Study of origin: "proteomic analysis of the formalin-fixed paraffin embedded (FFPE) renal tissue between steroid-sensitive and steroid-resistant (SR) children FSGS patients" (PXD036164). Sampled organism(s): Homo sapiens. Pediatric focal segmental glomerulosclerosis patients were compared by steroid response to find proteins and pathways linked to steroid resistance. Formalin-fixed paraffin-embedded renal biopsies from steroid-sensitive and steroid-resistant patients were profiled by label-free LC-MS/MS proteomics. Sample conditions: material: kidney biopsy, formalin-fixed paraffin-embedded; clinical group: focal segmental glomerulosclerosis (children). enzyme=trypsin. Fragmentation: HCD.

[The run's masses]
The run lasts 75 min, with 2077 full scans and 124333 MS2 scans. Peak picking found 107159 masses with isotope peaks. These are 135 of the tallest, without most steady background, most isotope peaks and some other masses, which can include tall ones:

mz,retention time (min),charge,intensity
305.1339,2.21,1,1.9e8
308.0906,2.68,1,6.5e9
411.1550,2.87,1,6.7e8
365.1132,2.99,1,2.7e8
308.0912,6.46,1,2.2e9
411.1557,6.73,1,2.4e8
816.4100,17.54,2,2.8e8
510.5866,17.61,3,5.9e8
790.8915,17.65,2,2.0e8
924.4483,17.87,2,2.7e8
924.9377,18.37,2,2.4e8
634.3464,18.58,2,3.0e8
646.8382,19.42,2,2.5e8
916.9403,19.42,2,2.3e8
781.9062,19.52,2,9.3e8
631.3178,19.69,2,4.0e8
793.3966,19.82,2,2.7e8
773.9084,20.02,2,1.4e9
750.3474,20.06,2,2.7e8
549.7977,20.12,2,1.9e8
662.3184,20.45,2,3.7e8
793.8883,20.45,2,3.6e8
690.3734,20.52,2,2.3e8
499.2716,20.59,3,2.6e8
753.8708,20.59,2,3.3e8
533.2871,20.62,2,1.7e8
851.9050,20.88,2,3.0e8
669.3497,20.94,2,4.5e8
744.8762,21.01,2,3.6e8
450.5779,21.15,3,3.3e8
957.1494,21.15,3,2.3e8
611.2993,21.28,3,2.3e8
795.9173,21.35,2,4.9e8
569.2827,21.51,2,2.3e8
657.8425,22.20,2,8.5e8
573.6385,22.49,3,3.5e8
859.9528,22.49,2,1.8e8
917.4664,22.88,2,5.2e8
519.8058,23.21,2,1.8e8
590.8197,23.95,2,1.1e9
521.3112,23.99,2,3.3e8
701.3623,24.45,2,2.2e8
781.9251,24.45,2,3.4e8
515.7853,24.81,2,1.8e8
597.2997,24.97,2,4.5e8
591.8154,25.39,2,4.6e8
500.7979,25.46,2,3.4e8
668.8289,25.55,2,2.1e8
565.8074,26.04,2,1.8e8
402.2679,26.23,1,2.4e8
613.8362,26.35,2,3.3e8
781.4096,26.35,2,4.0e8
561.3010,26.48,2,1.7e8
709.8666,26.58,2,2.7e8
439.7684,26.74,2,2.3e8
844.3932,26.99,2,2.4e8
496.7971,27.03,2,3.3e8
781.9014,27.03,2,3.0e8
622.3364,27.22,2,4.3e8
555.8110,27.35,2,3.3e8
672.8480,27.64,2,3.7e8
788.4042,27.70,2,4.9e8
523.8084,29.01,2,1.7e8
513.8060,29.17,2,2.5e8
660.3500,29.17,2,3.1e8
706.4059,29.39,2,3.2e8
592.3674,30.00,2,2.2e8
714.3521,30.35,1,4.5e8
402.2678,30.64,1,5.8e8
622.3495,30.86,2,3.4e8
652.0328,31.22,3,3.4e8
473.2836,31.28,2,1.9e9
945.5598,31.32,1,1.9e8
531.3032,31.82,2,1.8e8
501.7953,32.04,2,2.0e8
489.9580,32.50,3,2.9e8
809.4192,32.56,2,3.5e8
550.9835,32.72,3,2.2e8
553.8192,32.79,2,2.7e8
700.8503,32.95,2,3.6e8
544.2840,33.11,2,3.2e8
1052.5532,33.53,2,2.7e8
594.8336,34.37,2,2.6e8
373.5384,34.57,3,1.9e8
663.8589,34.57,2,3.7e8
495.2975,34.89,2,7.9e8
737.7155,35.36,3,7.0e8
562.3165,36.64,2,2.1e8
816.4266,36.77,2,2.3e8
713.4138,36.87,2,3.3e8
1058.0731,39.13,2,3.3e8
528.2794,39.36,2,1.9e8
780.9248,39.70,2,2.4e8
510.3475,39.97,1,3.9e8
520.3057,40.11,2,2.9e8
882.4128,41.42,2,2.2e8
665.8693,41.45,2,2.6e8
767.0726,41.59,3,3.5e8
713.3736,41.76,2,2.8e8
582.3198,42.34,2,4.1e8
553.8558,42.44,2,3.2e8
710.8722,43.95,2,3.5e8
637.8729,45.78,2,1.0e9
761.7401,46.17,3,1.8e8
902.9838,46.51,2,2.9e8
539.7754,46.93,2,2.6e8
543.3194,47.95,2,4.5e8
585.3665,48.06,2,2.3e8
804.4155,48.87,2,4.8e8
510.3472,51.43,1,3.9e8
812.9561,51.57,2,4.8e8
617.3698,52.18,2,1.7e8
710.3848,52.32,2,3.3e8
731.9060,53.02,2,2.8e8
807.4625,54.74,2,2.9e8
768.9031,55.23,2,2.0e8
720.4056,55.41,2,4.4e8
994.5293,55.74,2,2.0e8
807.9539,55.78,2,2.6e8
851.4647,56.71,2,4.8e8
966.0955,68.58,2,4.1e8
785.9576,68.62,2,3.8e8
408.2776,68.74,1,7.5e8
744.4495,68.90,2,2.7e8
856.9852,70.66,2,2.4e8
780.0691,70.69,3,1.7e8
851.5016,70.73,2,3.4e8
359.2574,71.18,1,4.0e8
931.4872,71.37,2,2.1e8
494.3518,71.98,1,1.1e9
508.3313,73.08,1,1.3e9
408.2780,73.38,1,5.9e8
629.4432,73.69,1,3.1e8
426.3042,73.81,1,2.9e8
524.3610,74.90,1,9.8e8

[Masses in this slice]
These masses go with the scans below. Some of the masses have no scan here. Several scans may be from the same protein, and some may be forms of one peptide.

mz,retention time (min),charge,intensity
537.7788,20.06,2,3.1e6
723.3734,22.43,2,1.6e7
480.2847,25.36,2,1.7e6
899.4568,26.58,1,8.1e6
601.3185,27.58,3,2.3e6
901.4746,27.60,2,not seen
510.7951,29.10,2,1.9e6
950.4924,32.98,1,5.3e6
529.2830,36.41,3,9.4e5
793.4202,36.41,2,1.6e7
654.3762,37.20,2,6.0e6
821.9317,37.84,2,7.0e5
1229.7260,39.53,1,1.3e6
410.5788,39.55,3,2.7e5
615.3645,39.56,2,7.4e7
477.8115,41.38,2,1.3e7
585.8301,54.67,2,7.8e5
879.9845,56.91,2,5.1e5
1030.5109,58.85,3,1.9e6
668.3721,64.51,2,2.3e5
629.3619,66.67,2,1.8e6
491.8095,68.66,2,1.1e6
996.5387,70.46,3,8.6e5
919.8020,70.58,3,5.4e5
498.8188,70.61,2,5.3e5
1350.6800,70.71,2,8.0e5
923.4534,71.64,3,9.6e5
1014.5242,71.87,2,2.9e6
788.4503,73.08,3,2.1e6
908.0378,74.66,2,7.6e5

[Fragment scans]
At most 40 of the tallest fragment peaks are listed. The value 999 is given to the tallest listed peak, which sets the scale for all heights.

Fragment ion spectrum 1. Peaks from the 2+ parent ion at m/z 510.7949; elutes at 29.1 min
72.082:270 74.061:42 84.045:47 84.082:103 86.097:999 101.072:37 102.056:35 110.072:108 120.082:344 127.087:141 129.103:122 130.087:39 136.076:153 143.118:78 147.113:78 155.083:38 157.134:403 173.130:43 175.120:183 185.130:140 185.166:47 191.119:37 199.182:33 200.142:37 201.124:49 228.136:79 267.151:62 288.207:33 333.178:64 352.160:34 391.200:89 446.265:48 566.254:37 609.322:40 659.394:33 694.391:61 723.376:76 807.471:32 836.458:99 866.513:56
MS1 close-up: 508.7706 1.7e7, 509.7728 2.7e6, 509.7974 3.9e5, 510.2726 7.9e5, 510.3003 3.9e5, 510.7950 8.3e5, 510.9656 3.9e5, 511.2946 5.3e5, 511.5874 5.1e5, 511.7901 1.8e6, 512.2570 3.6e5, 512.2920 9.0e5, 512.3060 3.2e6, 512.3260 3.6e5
Marked peaks: y1 (147.113), y3 (333.178), y4 (446.265), y5 (609.322), y6 (723.376), y7 (836.458), b2 (185.130), y1-H2O (129.103), y1-NH3 (130.087), a2 (157.134), int(LN-CO) (200.142), int(LN) (228.136), int(LNY) (391.200), imm K-NH3 (84.082), imm L/I (86.097), imm Y (136.076)
Call: AILNYIAS[Formyl]K (fairly high, 90%)
Protein: Glutathione S-transferase A1 (GSTA1, P08263) (or a close relative)

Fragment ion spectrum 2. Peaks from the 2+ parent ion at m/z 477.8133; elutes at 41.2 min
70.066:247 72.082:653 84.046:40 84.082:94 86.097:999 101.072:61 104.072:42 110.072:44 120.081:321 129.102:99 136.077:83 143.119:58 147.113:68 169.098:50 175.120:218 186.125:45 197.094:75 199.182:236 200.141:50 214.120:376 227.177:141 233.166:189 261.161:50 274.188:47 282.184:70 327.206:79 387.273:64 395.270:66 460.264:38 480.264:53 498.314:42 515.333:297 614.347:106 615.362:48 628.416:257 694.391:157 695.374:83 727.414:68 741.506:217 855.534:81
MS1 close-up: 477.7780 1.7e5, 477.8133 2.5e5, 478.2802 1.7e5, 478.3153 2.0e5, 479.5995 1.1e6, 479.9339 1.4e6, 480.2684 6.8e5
Marked peaks: y1 (175.120), y2 (274.188), y3 (387.273), y4 (515.333), y5 (628.416), y6 (741.506), b2 (214.120), b3 (327.206), b2-NH3 (197.094), a2 (186.125), int(LL-CO) (199.182), int(LL) (227.177), imm V (72.082), imm Q-NH3 (84.046), imm L/I (86.097), imm Q (101.072)
Call: VNLLQIVR (high, 99%)
Protein: NADH dehydrogenase [ubiquinone] 1 beta subcomplex subunit 1 (NDUFB1, O75438)

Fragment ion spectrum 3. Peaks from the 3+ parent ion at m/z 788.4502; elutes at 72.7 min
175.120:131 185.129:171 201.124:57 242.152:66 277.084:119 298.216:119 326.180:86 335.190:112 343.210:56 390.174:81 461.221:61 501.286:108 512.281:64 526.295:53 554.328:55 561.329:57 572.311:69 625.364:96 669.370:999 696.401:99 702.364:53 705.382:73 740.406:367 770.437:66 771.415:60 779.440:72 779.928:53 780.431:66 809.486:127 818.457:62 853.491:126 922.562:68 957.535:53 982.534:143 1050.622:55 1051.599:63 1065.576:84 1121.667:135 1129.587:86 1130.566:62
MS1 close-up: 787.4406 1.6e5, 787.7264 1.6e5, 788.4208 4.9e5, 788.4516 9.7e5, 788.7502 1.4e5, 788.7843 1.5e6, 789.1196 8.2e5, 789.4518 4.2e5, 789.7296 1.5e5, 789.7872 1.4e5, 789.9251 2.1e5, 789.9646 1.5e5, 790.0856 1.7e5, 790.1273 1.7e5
Marked peaks: y1 (175.120), y3 (343.210), y5 (501.286), y6 (572.311), y7 (669.370), y7^2 (335.190), y8 (740.406), y9 (853.491), y10 (982.534), y11 (1129.587), b2 (185.129), b3 (298.216), b6 (554.328), b7 (625.364), b8 (696.401), b9 (809.486), b10 (922.562), b11 (1050.622), b12 (1121.667), y3-NH3 (326.180), y11-CH4SO (1065.576), int(LQ) (242.152), int(M[Oxidation]E) (277.084)
Call: ALLAGQAALLQALM[Oxidation]ELAPASAPAR (high, 99%)
Protein: Protein HGH1 homolog (HGH1, Q9BTY7)

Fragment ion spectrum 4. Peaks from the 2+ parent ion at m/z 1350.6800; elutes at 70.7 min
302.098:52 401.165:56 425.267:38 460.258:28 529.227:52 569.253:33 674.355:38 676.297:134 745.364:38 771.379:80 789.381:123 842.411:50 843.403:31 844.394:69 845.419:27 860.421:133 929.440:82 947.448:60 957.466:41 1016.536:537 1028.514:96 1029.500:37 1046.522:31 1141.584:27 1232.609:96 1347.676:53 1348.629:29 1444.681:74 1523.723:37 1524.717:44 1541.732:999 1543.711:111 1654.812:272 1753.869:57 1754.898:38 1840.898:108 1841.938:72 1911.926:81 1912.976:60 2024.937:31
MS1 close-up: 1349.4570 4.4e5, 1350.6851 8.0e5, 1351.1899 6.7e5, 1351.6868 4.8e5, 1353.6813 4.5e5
Marked peaks: y3 (425.267), y8 (1016.536), y10 (1232.609), y12 (1444.681), y13 (1541.732), y13^2 (771.379), y14 (1654.812), y15 (1753.869), y16 (1840.898), y17 (1911.926), b3 (302.098), b4 (401.165), b5 (529.227), b6 (676.297), b7 (789.381), b8 (860.421), b9 (947.448), b10 (1046.522), y13-H2O (1523.723), y13-NH3 (1524.717), b8-H2O (842.411), b8-NH3 (843.403), b9-H2O (929.440), b10-H2O (1028.514), b10-NH3 (1029.500), b11-H2O (1141.584), int(QFLA) (460.258)
Call: DADVQFLASVLPPDTDPAFFEHLR (high, 99%)
Protein: Nicotinate phosphoribosyltransferase (NAPRT, Q6XQN6)

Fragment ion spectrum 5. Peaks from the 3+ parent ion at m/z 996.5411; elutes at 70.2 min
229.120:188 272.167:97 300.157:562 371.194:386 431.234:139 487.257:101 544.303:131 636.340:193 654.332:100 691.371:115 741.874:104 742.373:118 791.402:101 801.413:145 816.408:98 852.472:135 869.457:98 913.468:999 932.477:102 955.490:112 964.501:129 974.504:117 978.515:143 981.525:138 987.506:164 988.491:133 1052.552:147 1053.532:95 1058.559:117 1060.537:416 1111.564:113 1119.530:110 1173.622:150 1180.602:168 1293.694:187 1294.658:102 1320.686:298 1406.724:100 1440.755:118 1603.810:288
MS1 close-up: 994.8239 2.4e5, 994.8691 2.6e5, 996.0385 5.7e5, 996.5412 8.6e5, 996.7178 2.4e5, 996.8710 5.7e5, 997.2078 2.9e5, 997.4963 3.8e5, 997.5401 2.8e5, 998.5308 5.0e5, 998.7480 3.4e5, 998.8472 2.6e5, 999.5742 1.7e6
Marked peaks: y7 (852.472), y8 (981.525), y9 (1052.552), y10 (1180.602), y11 (1293.694), b7 (869.457), b10 (1111.564), b13^2 (741.874), b14^2 (791.402), y8-NH3 (964.501), b13^2+i (742.373)
Call: K[Methyl]LEDQLQGGQLEEVILQAEHELNLAR (very low, 25%); alternatively KLE[Methyl]DQLQGGQLEEVILQAEHELNLAR (very low, 5%); alternatively KLED[Methyl]QLQGGQLEEVILQAEHELNLAR (very low, 5%)
Protein: NADH dehydrogenase [ubiquinone] 1 alpha subcomplex subunit 5 (NDUFA5, Q16718), if the peptide is right

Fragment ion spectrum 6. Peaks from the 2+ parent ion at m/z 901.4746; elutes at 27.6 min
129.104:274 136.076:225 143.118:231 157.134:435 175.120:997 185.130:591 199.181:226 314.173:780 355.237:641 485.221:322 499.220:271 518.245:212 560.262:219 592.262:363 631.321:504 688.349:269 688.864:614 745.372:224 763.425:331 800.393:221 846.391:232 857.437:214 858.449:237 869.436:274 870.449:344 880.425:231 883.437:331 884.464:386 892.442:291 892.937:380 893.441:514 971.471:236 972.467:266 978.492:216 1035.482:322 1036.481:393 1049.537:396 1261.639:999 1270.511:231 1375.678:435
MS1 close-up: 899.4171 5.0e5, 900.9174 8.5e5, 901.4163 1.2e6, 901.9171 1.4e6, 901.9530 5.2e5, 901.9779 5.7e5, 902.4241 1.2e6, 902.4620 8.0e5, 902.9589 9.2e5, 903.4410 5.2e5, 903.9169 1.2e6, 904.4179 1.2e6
Marked peaks: y1 (175.120), y5 (763.425), y10 (1261.639), y10^2 (631.321), y11 (1375.678), y11^2 (688.349), b2 (185.130), b3 (314.173), y13-H2O^2 (800.393), y14-NH3^2 (857.437), b9-H2O (893.441), a2 (157.134), int(PDSAQ) (499.220), imm Y (136.076)
Call: AIEINPDSAQPYK[Methyl]WR (fairly high, 85%)
Protein: Hsc70-interacting protein (ST13, P50502) (or a close relative)

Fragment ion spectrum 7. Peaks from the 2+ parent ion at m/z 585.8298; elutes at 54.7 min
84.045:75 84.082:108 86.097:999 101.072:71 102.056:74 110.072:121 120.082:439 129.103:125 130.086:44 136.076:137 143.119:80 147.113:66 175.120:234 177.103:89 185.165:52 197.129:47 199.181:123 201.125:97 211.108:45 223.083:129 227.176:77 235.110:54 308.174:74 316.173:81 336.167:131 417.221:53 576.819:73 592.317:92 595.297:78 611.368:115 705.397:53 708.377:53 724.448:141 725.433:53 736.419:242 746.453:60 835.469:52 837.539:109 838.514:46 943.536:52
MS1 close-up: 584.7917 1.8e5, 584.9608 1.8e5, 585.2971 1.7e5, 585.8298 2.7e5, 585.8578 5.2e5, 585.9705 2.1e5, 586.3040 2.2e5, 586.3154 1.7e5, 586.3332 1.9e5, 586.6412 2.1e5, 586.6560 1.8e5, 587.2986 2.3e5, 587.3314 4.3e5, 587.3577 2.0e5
Marked peaks: y1 (175.120), y6 (736.419), y7 (835.469), b2 (223.083), b3 (336.167), b4-H2O (417.221), a3 (308.174), p-H2O^2 (576.819), int(VP) (197.129), imm L/I (86.097), imm H (110.072), imm F (120.082)
Call: [Formyl]-HGLVPFAFVR (very low, 30%)
Protein: Serine/arginine-rich splicing factor 9 (SRSF9, Q13242), if the peptide is right

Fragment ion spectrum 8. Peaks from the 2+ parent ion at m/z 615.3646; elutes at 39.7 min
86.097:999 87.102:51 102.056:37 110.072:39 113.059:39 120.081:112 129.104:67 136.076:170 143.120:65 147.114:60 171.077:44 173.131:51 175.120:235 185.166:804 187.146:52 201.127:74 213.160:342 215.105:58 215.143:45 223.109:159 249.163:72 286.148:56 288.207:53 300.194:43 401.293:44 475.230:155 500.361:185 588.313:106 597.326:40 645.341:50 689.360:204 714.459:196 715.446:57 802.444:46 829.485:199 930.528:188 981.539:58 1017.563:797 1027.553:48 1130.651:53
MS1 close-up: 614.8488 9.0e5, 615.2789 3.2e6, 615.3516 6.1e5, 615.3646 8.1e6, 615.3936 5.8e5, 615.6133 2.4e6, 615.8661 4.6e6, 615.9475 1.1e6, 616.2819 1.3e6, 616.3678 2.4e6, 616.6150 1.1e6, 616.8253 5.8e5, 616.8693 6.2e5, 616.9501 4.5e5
Marked peaks: y1 (175.120), y2 (288.207), y3 (401.293), y4 (500.361), y6 (714.459), y7 (829.485), y8 (930.528), y9 (1017.563), y10 (1130.651), b2 (213.160), b3 (300.194), b6-H2O (597.326), a2 (185.166), int(LS-CO) (173.131), int(LS) (201.127), int(DV) (215.105), imm L/I (86.097), imm L/I+i (87.102)
Call: VLSTDVDVILR (high, 99%)
Protein: Palmitoyl-protein thioesterase ABHD10, mitochondrial (ABHD10, Q9NUJ1)

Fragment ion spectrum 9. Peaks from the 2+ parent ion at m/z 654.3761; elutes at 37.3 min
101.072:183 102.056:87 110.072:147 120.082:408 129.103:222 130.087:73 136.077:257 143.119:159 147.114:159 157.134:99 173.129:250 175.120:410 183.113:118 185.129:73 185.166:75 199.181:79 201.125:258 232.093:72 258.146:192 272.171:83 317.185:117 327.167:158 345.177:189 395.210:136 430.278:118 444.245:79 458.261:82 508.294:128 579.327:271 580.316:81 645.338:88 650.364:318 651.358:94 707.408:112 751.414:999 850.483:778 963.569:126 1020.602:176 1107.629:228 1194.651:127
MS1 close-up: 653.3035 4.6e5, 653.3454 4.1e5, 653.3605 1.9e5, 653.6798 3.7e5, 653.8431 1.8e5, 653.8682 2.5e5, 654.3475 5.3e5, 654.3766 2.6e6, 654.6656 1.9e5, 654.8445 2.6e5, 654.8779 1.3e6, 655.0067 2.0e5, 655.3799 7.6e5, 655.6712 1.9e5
Marked peaks: y1 (175.120), y3 (395.210), y4 (508.294), y5 (579.327), y6 (650.364), y7 (751.414), y8 (850.483), y9 (963.569), y10 (1020.602), y11 (1107.629), y12 (1194.651), b2 (201.125), b4 (345.177), b5 (458.261), b2-H2O (183.113), b4-H2O (327.167), a2 (173.129), a4 (317.185), int(AL-CO) (157.134), int(AL) (185.129), int(SSG) (232.093), int(SGL) (258.146), imm Y (136.077)
Call: LSSGLVTAALYGR (high, 99%)
Protein: Biotinidase (BTD, P43251)

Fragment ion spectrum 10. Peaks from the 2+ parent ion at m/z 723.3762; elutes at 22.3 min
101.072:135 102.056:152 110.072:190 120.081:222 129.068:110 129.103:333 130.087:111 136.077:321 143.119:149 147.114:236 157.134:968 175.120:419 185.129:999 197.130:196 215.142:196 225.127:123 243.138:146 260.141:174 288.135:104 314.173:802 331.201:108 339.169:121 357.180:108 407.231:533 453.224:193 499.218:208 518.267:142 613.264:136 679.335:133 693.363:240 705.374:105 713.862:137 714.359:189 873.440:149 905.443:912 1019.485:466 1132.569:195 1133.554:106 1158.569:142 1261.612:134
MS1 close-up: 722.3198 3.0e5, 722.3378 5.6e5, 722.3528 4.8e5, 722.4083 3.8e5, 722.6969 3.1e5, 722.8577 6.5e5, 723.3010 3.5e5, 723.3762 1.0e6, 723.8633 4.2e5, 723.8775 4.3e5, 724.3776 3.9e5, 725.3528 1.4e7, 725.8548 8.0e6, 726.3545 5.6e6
Against scan 6, this peptide measures about 356.20 Da lighter. Shared peaks include that scan's b2 and b3. Moved by the same mass, divided by the ion's charge: scan 6's y5 to 407.231 (y3 here), y10 to 905.443 (y8 here), y10^2 to 453.224 (y8^2 here), y11 to 1019.485 (y9 here).
Marked peaks: y1 (147.114), y3 (407.231), y6 (693.363), y8 (905.443), y8^2 (453.224), y9 (1019.485), y10 (1132.569), y11 (1261.612), b2 (185.129), b3 (314.173), y1-H2O (129.103), y1-NH3 (130.087), y4-NH3 (518.267), y12-NH3^2 (679.335), a2 (157.134), p-H2O^2 (714.359), int(EIN-H2O) (339.169), int(EIN) (357.180), int(PDSAQ) (499.218), imm Q (101.072), imm E (102.056), imm Y (136.077)
Call: AIEINPDSAQPYK (high, 99%)
Protein: Hsc70-interacting protein (ST13, P50502) (or a close relative)

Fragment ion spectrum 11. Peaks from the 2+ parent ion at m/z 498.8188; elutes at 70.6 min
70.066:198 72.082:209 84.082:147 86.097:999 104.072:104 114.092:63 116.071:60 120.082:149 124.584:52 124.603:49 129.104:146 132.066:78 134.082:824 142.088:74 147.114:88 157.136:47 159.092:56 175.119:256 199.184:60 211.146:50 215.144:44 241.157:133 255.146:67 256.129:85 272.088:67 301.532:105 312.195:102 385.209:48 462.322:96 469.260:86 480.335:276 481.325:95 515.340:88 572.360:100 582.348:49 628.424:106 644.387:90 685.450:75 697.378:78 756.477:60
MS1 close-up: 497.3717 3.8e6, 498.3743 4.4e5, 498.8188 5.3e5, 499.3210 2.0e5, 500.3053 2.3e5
Relative to scan 2, the neutral mass is about 42.01 Da heavier. Recurring here: that scan's y1, y4 and y5. Shifted by that mass: that scan's b2 to 256.129.
Marked peaks: y1 (175.119), y4 (515.340), y5 (628.424), b1 (142.088), b2 (256.129), a1 (114.092), imm V (72.082), imm L/I (86.097)
Call: [Acetyl]-VNLLQIVR (high, 99%)
Protein: NADH dehydrogenase [ubiquinone] 1 beta subcomplex subunit 1 (NDUFB1, O75438)

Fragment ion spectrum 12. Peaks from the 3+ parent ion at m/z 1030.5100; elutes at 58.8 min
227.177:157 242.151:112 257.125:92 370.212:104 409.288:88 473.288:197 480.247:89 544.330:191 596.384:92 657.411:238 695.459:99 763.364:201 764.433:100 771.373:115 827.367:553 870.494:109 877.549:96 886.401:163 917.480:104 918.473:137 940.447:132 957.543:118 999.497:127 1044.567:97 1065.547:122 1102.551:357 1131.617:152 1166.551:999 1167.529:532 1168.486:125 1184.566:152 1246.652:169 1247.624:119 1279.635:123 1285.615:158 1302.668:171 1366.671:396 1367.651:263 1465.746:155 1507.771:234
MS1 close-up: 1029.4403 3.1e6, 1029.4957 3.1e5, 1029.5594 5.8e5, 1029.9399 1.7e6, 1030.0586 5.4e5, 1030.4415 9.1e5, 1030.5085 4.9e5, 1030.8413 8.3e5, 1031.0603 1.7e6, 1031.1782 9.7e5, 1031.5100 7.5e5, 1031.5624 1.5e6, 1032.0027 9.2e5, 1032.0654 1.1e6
Marked peaks: y4 (473.288), y5 (544.330), y6 (657.411), y9 (957.543), y10 (1044.567), y11 (1131.617), y12 (1246.652), y15 (1507.771), b3 (257.125), y21-H2O^2 (1102.551), y26-NH3^2 (1302.668), int(LAG) (242.151), int(LAGQ) (370.212)
Call: AQGPDGGLTASTYSYLGGFDSSSNVLAGQLR (fairly high, 90%)
Protein: Nicotinate phosphoribosyltransferase (NAPRT, Q6XQN6)

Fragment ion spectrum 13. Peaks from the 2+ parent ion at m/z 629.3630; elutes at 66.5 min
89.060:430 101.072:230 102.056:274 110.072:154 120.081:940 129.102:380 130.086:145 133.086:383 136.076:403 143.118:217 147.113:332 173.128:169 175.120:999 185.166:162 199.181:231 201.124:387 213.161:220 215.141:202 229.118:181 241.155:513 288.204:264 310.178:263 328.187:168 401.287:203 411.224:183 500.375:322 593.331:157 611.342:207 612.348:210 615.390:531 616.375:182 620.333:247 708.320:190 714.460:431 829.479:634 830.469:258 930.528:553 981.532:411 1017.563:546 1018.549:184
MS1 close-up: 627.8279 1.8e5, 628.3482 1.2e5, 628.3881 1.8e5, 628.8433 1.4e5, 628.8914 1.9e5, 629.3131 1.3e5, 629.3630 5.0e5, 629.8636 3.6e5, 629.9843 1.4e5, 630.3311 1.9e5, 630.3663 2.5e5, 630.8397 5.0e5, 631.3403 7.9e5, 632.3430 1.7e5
Compared with scan 8, this peptide measures about 28.00 Da heavier. The peaks in common include scan 8's y1, y2, y3, y6, y7, y8 and y9. Moved by the same mass: scan 8's b2 to 241.155, b3 to 328.187.
Marked peaks: y1 (175.120), y2 (288.204), y3 (401.287), y5 (615.390), y6 (714.460), y7 (829.479), y8 (930.528), y9 (1017.563), b2 (241.155), b3 (328.187), b3-H2O (310.178), b4-H2O (411.224), a2 (213.161), int(LS-CO) (173.128), int(LS) (201.124)
Call: [Formyl]-VLSTDVDVILR (fairly high, 85%)
Protein: Palmitoyl-protein thioesterase ABHD10, mitochondrial (ABHD10, Q9NUJ1)

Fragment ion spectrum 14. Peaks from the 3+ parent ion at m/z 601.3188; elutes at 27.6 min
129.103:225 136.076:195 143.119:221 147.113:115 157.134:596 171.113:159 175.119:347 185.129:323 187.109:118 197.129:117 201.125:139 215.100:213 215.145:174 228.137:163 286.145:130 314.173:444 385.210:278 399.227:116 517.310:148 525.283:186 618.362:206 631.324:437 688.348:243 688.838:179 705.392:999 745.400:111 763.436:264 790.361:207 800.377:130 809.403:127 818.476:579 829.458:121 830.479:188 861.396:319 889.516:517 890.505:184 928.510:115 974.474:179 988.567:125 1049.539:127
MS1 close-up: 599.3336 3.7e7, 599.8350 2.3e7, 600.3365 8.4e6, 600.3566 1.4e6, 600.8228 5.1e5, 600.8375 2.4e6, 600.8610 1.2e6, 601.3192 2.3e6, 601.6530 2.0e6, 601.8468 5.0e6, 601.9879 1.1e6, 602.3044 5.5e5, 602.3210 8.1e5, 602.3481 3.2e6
The same neutral mass as scan 6, at another charge and at about the same time. Shared peaks include scan 6's b2, b3, y1, y5, y10^2 and y11^2.
Marked peaks: y1 (175.119), y5 (763.436), y8^2 (525.283), y10^2 (631.324), y11^2 (688.348), y13^2 (809.403), b2 (185.129), b3 (314.173), a2 (157.134), imm Y (136.076)
Call: AIEINPDSAQPYK[Methyl]WR (fairly high, 85%)
Protein: Hsc70-interacting protein (ST13, P50502) (or a close relative)

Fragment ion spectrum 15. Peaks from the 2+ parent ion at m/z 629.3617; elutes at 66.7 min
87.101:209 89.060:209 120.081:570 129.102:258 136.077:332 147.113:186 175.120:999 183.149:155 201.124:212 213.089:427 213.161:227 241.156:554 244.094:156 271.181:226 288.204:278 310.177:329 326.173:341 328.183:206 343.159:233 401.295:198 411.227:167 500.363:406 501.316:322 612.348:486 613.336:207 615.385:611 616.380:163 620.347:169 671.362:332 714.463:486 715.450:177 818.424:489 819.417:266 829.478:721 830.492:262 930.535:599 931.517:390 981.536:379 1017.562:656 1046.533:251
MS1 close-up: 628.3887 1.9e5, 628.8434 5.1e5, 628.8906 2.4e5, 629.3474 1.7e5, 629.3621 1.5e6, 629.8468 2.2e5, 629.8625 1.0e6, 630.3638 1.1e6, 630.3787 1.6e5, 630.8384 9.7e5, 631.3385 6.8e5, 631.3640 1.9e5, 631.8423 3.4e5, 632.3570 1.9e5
The same precursor as scan 13 and at about the same time. Shared peaks include that scan's y1, y2, y3, y5, y6, y7, y8 and y9.
Marked peaks: y1 (175.120), y2 (288.204), y3 (401.295), y4 (500.363), y5 (615.385), y6 (714.463), y7 (829.478), y8 (930.535), y9 (1017.562), b2 (241.156), b3 (328.183), y2-NH3 (271.181), b3-H2O (310.177), b4-H2O (411.227), a2 (213.161), p-H2O^2 (620.347), int(LS) (201.124)
Call: [Formyl]-VLSTDVDVILR (fairly high, 85%)
Protein: Palmitoyl-protein thioesterase ABHD10, mitochondrial (ABHD10, Q9NUJ1)

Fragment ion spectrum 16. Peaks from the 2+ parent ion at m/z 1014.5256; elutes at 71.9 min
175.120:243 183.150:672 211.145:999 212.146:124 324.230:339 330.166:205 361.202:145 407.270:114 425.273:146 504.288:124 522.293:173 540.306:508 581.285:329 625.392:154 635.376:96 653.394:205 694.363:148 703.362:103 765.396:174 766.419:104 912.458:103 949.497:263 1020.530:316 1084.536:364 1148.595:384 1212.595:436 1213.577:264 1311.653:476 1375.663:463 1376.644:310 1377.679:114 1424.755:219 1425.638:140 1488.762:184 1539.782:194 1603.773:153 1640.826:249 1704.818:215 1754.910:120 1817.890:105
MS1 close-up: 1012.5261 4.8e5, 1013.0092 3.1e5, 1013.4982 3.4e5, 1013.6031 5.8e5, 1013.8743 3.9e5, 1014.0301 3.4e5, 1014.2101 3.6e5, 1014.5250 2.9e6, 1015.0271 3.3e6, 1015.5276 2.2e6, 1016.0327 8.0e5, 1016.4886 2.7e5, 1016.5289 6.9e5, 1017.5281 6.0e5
Marked peaks: y1 (175.120), y2 (361.202), y4 (581.285), y5 (694.363), y6 (765.396), y9 (1084.536), y10 (1212.595), y11 (1375.663), y13 (1603.773), y14 (1704.818), y15 (1817.890), b2 (211.145), b3 (324.230), b4 (425.273), b5 (540.306), b6 (653.394), y8-CH4SO (949.497), y9-CH4SO (1020.530), y10-CH4SO (1148.595), y11-CH4SO (1311.653), b4-H2O (407.270), b5-H2O (522.293), b6-H2O (635.376), a2 (183.150), a6 (625.392), int(LTD) (330.166)
Call: PLLTDLYQATM[Oxidation]ALGYWR (high, 99%)
Protein: Nicotinate phosphoribosyltransferase (NAPRT, Q6XQN6)

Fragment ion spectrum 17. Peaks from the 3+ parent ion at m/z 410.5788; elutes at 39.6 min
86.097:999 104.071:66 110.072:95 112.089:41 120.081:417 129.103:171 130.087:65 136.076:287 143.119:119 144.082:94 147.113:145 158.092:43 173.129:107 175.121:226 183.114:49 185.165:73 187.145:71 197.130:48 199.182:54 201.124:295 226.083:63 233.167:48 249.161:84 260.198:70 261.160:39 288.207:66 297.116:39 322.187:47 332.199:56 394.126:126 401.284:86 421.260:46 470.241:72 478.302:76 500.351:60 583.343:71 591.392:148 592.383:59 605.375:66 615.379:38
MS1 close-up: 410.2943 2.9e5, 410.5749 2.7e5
The same neutral mass as scan 8, in a different charge state and at about the same time. The peaks in common include that scan's y1, y2, y3 and y4.
Marked peaks: y1 (175.121), y2 (288.207), y3 (401.284), y4 (500.351), y5 (615.379), y1-NH3 (158.092), a2 (185.165), imm L/I (86.097)
Call: VLSTDVDVILR (high, 99%)
Protein: Palmitoyl-protein thioesterase ABHD10, mitochondrial (ABHD10, Q9NUJ1)

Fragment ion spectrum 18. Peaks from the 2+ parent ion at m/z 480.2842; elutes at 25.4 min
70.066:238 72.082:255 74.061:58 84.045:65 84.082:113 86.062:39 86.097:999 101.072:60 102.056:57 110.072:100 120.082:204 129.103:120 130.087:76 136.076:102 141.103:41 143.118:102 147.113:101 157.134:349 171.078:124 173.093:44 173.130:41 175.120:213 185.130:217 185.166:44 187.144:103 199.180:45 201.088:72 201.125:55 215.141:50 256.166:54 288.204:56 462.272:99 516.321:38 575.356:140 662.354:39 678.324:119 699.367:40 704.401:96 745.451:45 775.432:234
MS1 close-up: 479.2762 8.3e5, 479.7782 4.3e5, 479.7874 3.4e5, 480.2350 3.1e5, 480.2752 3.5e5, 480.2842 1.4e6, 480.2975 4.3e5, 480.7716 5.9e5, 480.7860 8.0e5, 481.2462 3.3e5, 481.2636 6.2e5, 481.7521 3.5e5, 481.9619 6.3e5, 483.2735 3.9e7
Marked peaks: y1 (175.120), y4 (462.272), y5 (575.356), y6 (704.401), y7 (775.432), b2 (185.130), b3 (256.166), a2 (157.134), int(AQ[Deamidated]-CO) (173.093), int(LS-CO) (173.130), int(AQ[Deamidated]) (201.088), int(LS) (201.125), imm L/I (86.097)
Call: ALAQ[Deamidated]LSLSR (high, 99%)
Protein: Nicotinate phosphoribosyltransferase (NAPRT, Q6XQN6)

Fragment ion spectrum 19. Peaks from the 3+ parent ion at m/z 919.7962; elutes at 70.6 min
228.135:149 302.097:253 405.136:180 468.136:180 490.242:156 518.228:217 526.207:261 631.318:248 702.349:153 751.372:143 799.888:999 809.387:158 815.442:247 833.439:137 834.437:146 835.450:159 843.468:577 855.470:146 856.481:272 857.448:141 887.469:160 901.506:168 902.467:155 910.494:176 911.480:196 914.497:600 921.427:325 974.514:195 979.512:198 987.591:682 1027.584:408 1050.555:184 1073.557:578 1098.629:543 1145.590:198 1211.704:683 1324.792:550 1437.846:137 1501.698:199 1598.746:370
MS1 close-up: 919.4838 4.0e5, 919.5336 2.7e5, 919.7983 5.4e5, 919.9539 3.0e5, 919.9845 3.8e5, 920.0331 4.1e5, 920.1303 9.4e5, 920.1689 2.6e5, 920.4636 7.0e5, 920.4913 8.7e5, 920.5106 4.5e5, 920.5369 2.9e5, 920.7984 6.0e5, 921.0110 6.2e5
Marked peaks: y8 (1073.557), y12 (1501.698), y13 (1598.746), y13^2 (799.888), b3 (302.097), y6-H2O (887.469)
Call: DADVQFLASVLPPDTDPAFFEH[Carbamidomethyl]LR (very low, 30%); alternatively DADVQFLASVLPPDTDPAFFE[Carbamidomethyl]HLR (very low, 10%)
Protein: Nicotinate phosphoribosyltransferase (NAPRT, Q6XQN6), if the peptide is right

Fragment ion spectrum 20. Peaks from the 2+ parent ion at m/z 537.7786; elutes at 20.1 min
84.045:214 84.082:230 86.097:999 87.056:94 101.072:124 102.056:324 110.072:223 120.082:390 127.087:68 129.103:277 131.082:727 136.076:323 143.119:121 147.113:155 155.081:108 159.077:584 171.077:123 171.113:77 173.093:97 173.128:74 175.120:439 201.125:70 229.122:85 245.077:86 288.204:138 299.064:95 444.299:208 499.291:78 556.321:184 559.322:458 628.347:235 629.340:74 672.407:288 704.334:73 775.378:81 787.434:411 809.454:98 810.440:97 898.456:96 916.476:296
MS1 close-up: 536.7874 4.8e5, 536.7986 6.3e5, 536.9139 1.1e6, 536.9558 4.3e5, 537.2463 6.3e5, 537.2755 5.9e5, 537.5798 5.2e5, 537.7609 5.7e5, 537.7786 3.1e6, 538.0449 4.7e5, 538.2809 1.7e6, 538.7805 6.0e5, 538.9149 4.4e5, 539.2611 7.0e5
Marked peaks: y1 (175.120), y2 (288.204), y3 (444.299), y4 (559.322), y5 (672.407), y6 (787.434), y7 (916.476), b2 (159.077), a2 (131.082), int(ED) (245.077), imm E-H2O (84.045), imm L/I (86.097), imm E (102.056)
Call: SAEDLDK[Formyl]LR (fairly high, 90%)
Protein: Glutathione S-transferase A1 (GSTA1, P08263) (or a close relative)

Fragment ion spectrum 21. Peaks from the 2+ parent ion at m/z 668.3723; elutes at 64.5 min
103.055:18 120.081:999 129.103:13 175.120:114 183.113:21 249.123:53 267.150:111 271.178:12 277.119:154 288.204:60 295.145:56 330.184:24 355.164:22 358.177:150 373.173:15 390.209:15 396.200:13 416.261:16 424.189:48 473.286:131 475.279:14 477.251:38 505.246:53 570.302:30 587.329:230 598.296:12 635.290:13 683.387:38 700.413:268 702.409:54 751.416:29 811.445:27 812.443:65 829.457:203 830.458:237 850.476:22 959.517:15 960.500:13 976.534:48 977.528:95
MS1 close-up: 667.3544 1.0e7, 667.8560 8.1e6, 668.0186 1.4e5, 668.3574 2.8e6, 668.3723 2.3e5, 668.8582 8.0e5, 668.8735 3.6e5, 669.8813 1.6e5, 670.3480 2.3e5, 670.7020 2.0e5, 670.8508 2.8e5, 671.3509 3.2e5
Marked peaks: y1 (175.120), y2 (288.204), b8 (829.457), b9 (960.500), y2-NH3 (271.178), b2-H2O (183.113), b8-H2O (811.445), b8-H2O+i (812.443), b8+i (830.458)
Call: ISRNAVTSMSIR isolated at M+1 (medium, 80%)

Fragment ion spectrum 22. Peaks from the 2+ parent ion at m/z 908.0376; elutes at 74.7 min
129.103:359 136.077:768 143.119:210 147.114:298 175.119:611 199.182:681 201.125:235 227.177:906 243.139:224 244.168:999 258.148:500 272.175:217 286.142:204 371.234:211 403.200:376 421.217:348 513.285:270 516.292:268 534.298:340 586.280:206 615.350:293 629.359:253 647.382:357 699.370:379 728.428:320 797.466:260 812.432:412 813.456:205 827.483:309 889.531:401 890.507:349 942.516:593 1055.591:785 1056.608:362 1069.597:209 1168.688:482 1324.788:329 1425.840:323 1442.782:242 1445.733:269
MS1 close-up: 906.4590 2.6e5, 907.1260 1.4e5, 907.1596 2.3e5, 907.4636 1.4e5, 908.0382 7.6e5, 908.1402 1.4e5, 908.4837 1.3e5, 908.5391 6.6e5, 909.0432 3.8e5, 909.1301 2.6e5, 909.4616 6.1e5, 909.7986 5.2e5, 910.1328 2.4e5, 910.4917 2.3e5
Marked peaks: y1 (147.114), y2 (244.168), y5 (615.350), y6 (728.428), y7 (827.483), y8 (942.516), y9 (1055.591), y10 (1168.688), y11 (1324.788), y12 (1425.840), b2 (227.177), b5 (647.382), y1-H2O (129.103), b5-H2O (629.359), a2 (199.182), int(TK[Formyl]) (258.148), int(TK[Formyl]I) (371.234), int(LYTK[Formyl]) (534.298), imm Y (136.077)
Call: ILYTK[Formyl]ILDVLEEIPK (fairly high, 90%)
Protein: NADH dehydrogenase [ubiquinone] 1 alpha subcomplex subunit 5 (NDUFA5, Q16718)

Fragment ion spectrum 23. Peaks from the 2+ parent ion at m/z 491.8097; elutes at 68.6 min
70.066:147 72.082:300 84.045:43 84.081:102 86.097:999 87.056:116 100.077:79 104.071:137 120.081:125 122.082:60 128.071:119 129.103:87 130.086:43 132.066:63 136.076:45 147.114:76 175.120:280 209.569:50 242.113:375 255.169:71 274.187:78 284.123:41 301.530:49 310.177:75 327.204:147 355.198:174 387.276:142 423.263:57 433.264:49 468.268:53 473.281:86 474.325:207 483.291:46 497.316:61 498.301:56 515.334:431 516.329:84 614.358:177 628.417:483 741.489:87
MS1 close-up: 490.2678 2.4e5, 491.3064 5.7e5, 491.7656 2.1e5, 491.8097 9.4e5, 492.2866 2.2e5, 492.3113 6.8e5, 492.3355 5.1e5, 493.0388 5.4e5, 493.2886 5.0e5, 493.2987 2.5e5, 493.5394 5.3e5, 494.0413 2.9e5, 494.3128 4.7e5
Compared with scan 2, this peptide measures about 27.99 Da heavier. Recurring here: that scan's y1, y2, y3, y4, y5 and y6. Shifted by that mass: scan 2's b2 to 242.113, b3 to 355.198.
Marked peaks: y1 (175.120), y2 (274.187), y3 (387.276), y4 (515.334), y5 (628.417), y6 (741.489), b1 (128.071), b2 (242.113), b3 (355.198), y4-NH3 (498.301), a1 (100.077), a3 (327.204), p-NH3^2 (483.291), imm V (72.082), imm Q-NH3 (84.045), imm L/I (86.097), imm N (87.056)
Call: [Formyl]-VNLLQIVR (fairly high, 90%)
Protein: NADH dehydrogenase [ubiquinone] 1 beta subcomplex subunit 1 (NDUFB1, O75438)

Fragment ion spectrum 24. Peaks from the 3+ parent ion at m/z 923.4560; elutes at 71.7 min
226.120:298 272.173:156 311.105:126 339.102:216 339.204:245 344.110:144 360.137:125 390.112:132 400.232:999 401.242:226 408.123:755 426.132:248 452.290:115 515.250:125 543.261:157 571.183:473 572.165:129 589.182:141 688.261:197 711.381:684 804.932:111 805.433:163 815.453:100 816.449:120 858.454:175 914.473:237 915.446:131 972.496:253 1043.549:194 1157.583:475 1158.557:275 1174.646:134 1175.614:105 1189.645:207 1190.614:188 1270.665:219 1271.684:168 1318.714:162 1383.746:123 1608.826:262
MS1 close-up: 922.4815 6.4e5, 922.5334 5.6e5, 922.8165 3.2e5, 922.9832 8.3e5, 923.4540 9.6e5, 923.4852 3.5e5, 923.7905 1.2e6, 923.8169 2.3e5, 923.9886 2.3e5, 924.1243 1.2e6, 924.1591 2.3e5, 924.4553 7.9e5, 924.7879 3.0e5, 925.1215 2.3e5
Marked peaks: y3 (400.232), y4 (515.250), y6 (711.381), y7 (858.454), y8 (972.496), y10 (1157.583), y11 (1270.665), y12 (1383.746), y14 (1608.826), y14^2 (804.932), b2 (339.102), b3 (426.132), b5 (688.261), b3-H2O (408.123), b4-H2O (571.183), a2 (311.105), int(PQ) (226.120), int(LPQ) (339.204), int(LPQL) (452.290), y14^2+i (805.433)
Call: [Formyl]-M[Oxidation]YSYVTEELPQLINANFPVDPQR (fairly high, 90%)
Protein: S-formylglutathione hydrolase (ESD, P10768)

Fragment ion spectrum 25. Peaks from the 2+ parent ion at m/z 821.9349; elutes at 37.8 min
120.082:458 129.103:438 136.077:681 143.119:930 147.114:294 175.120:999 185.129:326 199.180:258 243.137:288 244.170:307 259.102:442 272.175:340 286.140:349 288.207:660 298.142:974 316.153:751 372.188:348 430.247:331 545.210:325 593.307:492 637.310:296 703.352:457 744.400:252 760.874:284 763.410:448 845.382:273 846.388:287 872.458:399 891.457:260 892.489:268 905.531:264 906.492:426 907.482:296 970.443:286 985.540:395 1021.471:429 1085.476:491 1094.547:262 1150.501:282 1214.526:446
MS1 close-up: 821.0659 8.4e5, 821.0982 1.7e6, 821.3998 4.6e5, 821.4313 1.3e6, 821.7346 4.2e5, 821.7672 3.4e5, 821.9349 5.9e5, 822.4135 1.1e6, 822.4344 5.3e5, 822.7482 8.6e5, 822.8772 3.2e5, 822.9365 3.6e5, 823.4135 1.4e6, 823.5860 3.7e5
Marked peaks: y1 (175.120), y2 (288.207), y6 (744.400), y7 (872.458), y8 (985.540), b2 (286.140), a1 (143.119)
Call: [Carbamidomethyl]-LDSGDLLQQAQEIR (low, 60%); alternatively LD[Carbamidomethyl]SGDLLQQAQEIR (very low, 10%)
Protein: Nicotinate phosphoribosyltransferase (NAPRT, Q6XQN6), if the peptide is right

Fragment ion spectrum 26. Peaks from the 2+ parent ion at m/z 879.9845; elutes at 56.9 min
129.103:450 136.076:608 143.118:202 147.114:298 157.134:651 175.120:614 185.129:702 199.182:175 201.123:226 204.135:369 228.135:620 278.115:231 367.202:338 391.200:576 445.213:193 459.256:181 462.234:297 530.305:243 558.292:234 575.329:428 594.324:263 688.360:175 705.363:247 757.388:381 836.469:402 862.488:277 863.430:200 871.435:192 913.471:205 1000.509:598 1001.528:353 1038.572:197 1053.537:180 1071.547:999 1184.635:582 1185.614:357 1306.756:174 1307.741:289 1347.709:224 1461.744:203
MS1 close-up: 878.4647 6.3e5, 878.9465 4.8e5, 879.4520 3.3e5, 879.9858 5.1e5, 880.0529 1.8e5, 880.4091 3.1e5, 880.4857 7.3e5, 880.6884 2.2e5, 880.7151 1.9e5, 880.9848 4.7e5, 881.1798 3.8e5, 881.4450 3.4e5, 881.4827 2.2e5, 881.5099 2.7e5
Compared with scan 1, the neutral mass is about 738.38 Da heavier. The peaks in common include scan 1's b2 and y1. Shifted by that mass: that scan's y3 to 1071.547 (y9 here), y4 to 1184.635 (y10 here), y5 to 1347.709 (y11 here), y6 to 1461.744 (y12 here).
Marked peaks: y1 (147.114), y2 (204.135), y3 (367.202), y5 (594.324), y6 (757.388), y7 (913.471), y8 (1000.509), y9 (1071.547), y10 (1184.635), y11 (1347.709), y12 (1461.744), b2 (185.129), b5 (575.329), y1-H2O (129.103), y9-H2O (1053.537), b5-NH3 (558.292), b12-NH3^2 (688.360), a2 (157.134), int(LN) (228.135), int(NY) (278.115), int(LNY) (391.200), int(NYIA) (462.234), imm Y (136.076)
Call: AILNYIASK[Formyl]YNLYGK (fairly high, 90%)
Protein: Glutathione S-transferase A1 (GSTA1, P08263) (or a close relative)

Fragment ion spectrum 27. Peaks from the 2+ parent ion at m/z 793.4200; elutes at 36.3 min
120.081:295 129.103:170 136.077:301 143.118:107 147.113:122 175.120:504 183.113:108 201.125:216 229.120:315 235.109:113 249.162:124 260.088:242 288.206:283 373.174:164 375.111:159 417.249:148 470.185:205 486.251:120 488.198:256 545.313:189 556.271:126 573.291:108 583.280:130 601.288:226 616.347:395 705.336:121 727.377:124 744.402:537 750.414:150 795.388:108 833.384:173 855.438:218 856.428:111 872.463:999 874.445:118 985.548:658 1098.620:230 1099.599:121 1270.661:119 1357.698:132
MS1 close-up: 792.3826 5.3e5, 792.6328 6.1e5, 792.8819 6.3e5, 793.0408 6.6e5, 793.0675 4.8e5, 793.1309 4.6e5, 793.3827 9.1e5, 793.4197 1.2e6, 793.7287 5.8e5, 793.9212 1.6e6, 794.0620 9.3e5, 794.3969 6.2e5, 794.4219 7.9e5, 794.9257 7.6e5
Marked peaks: y1 (175.120), y2 (288.206), y3 (417.249), y4 (545.313), y5 (616.347), y6 (744.402), y7 (872.463), y8 (985.548), y9 (1098.620), y11 (1270.661), y12 (1357.698), b2 (229.120), b4 (373.174), b5 (488.198), b6 (601.288), y6-NH3 (727.377), y7-NH3 (855.438), b5-H2O (470.185), b6-H2O (583.280), a2 (201.125), a6 (573.291), int(DSG) (260.088)
Call: LDSGDLLQQAQEIR (high, 99%)
Protein: Nicotinate phosphoribosyltransferase (NAPRT, Q6XQN6)

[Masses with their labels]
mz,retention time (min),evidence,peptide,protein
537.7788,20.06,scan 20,SAEDLDK[Formyl]LR,GSTA1 (or a close relative)
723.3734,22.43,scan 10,AIEINPDSAQPYK,ST13 (or a close relative)
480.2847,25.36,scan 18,ALAQ[Deamidated]LSLSR,NAPRT
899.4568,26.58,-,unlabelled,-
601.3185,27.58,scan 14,AIEINPDSAQPYK[Methyl]WR,ST13 (or a close relative)
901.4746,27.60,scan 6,AIEINPDSAQPYK[Methyl]WR,ST13 (or a close relative)
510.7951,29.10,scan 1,AILNYIAS[Formyl]K,GSTA1 (or a close relative)
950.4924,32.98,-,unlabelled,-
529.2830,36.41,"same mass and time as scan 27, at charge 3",LDSGDLLQQAQEIR,NAPRT
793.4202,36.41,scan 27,LDSGDLLQQAQEIR,NAPRT
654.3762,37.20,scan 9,LSSGLVTAALYGR,BTD
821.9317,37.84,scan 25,[Carbamidomethyl]-LDSGDLLQQAQEIR (uncertain),"NAPRT, if the peptide is right"
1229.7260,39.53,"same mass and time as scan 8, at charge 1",VLSTDVDVILR,ABHD10
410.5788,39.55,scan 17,VLSTDVDVILR,ABHD10
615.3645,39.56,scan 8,VLSTDVDVILR,ABHD10
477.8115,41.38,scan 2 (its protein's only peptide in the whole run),VNLLQIVR,NDUFB1 (rests on one peptide)
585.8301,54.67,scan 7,[Formyl]-HGLVPFAFVR (only a guess),"SRSF9, if the peptide is right"
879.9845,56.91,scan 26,AILNYIASK[Formyl]YNLYGK,GSTA1 (or a close relative)
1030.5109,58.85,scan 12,AQGPDGGLTASTYSYLGGFDSSSNVLAGQLR,NAPRT
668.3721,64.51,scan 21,ISRNAVTSMSIR isolated at M+1 (uncertain),-
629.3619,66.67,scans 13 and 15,[Formyl]-VLSTDVDVILR,ABHD10
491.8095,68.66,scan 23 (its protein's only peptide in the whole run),[Formyl]-VNLLQIVR,NDUFB1 (rests on one peptide)
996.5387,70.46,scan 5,K[Methyl]LEDQLQGGQLEEVILQAEHELNLAR (only a guess),"NDUFA5, if the peptide is right"
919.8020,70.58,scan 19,DADVQFLASVLPPDTDPAFFEH[Carbamidomethyl]LR (only a guess),"NAPRT, if the peptide is right"
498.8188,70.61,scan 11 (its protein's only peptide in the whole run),[Acetyl]-VNLLQIVR,NDUFB1 (rests on one peptide)
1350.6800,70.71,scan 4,DADVQFLASVLPPDTDPAFFEHLR,NAPRT
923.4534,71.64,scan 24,[Formyl]-M[Oxidation]YSYVTEELPQLINANFPVDPQR,ESD
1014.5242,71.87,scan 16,PLLTDLYQATM[Oxidation]ALGYWR,NAPRT
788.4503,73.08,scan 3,ALLAGQAALLQALM[Oxidation]ELAPASAPAR,HGH1
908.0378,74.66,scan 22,ILYTK[Formyl]ILDVLEEIPK,NDUFA5

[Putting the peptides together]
- Scans 1, 20 and 26: 3 peptides of Glutathione S-transferase A1 (GSTA1, P08263). These scans cover residues 37-45 and 70-84 of its 222 residues. Each could also come from a close relative.
- Scans 4, 12, 16, 18 and 27: 5 peptides of Nicotinate phosphoribosyltransferase (NAPRT, Q6XQN6). These scans cover residues 15-31, 74-97, 173-203, 319-332 and 495-503 of its 538 residues. Scans 19 and 25 may belong here too.
- Scans 6, 10 and 14: 2 peptides of Hsc70-interacting protein (ST13, P50502). These scans cover residues 174-188 of its 369 residues. Each could also come from a close relative.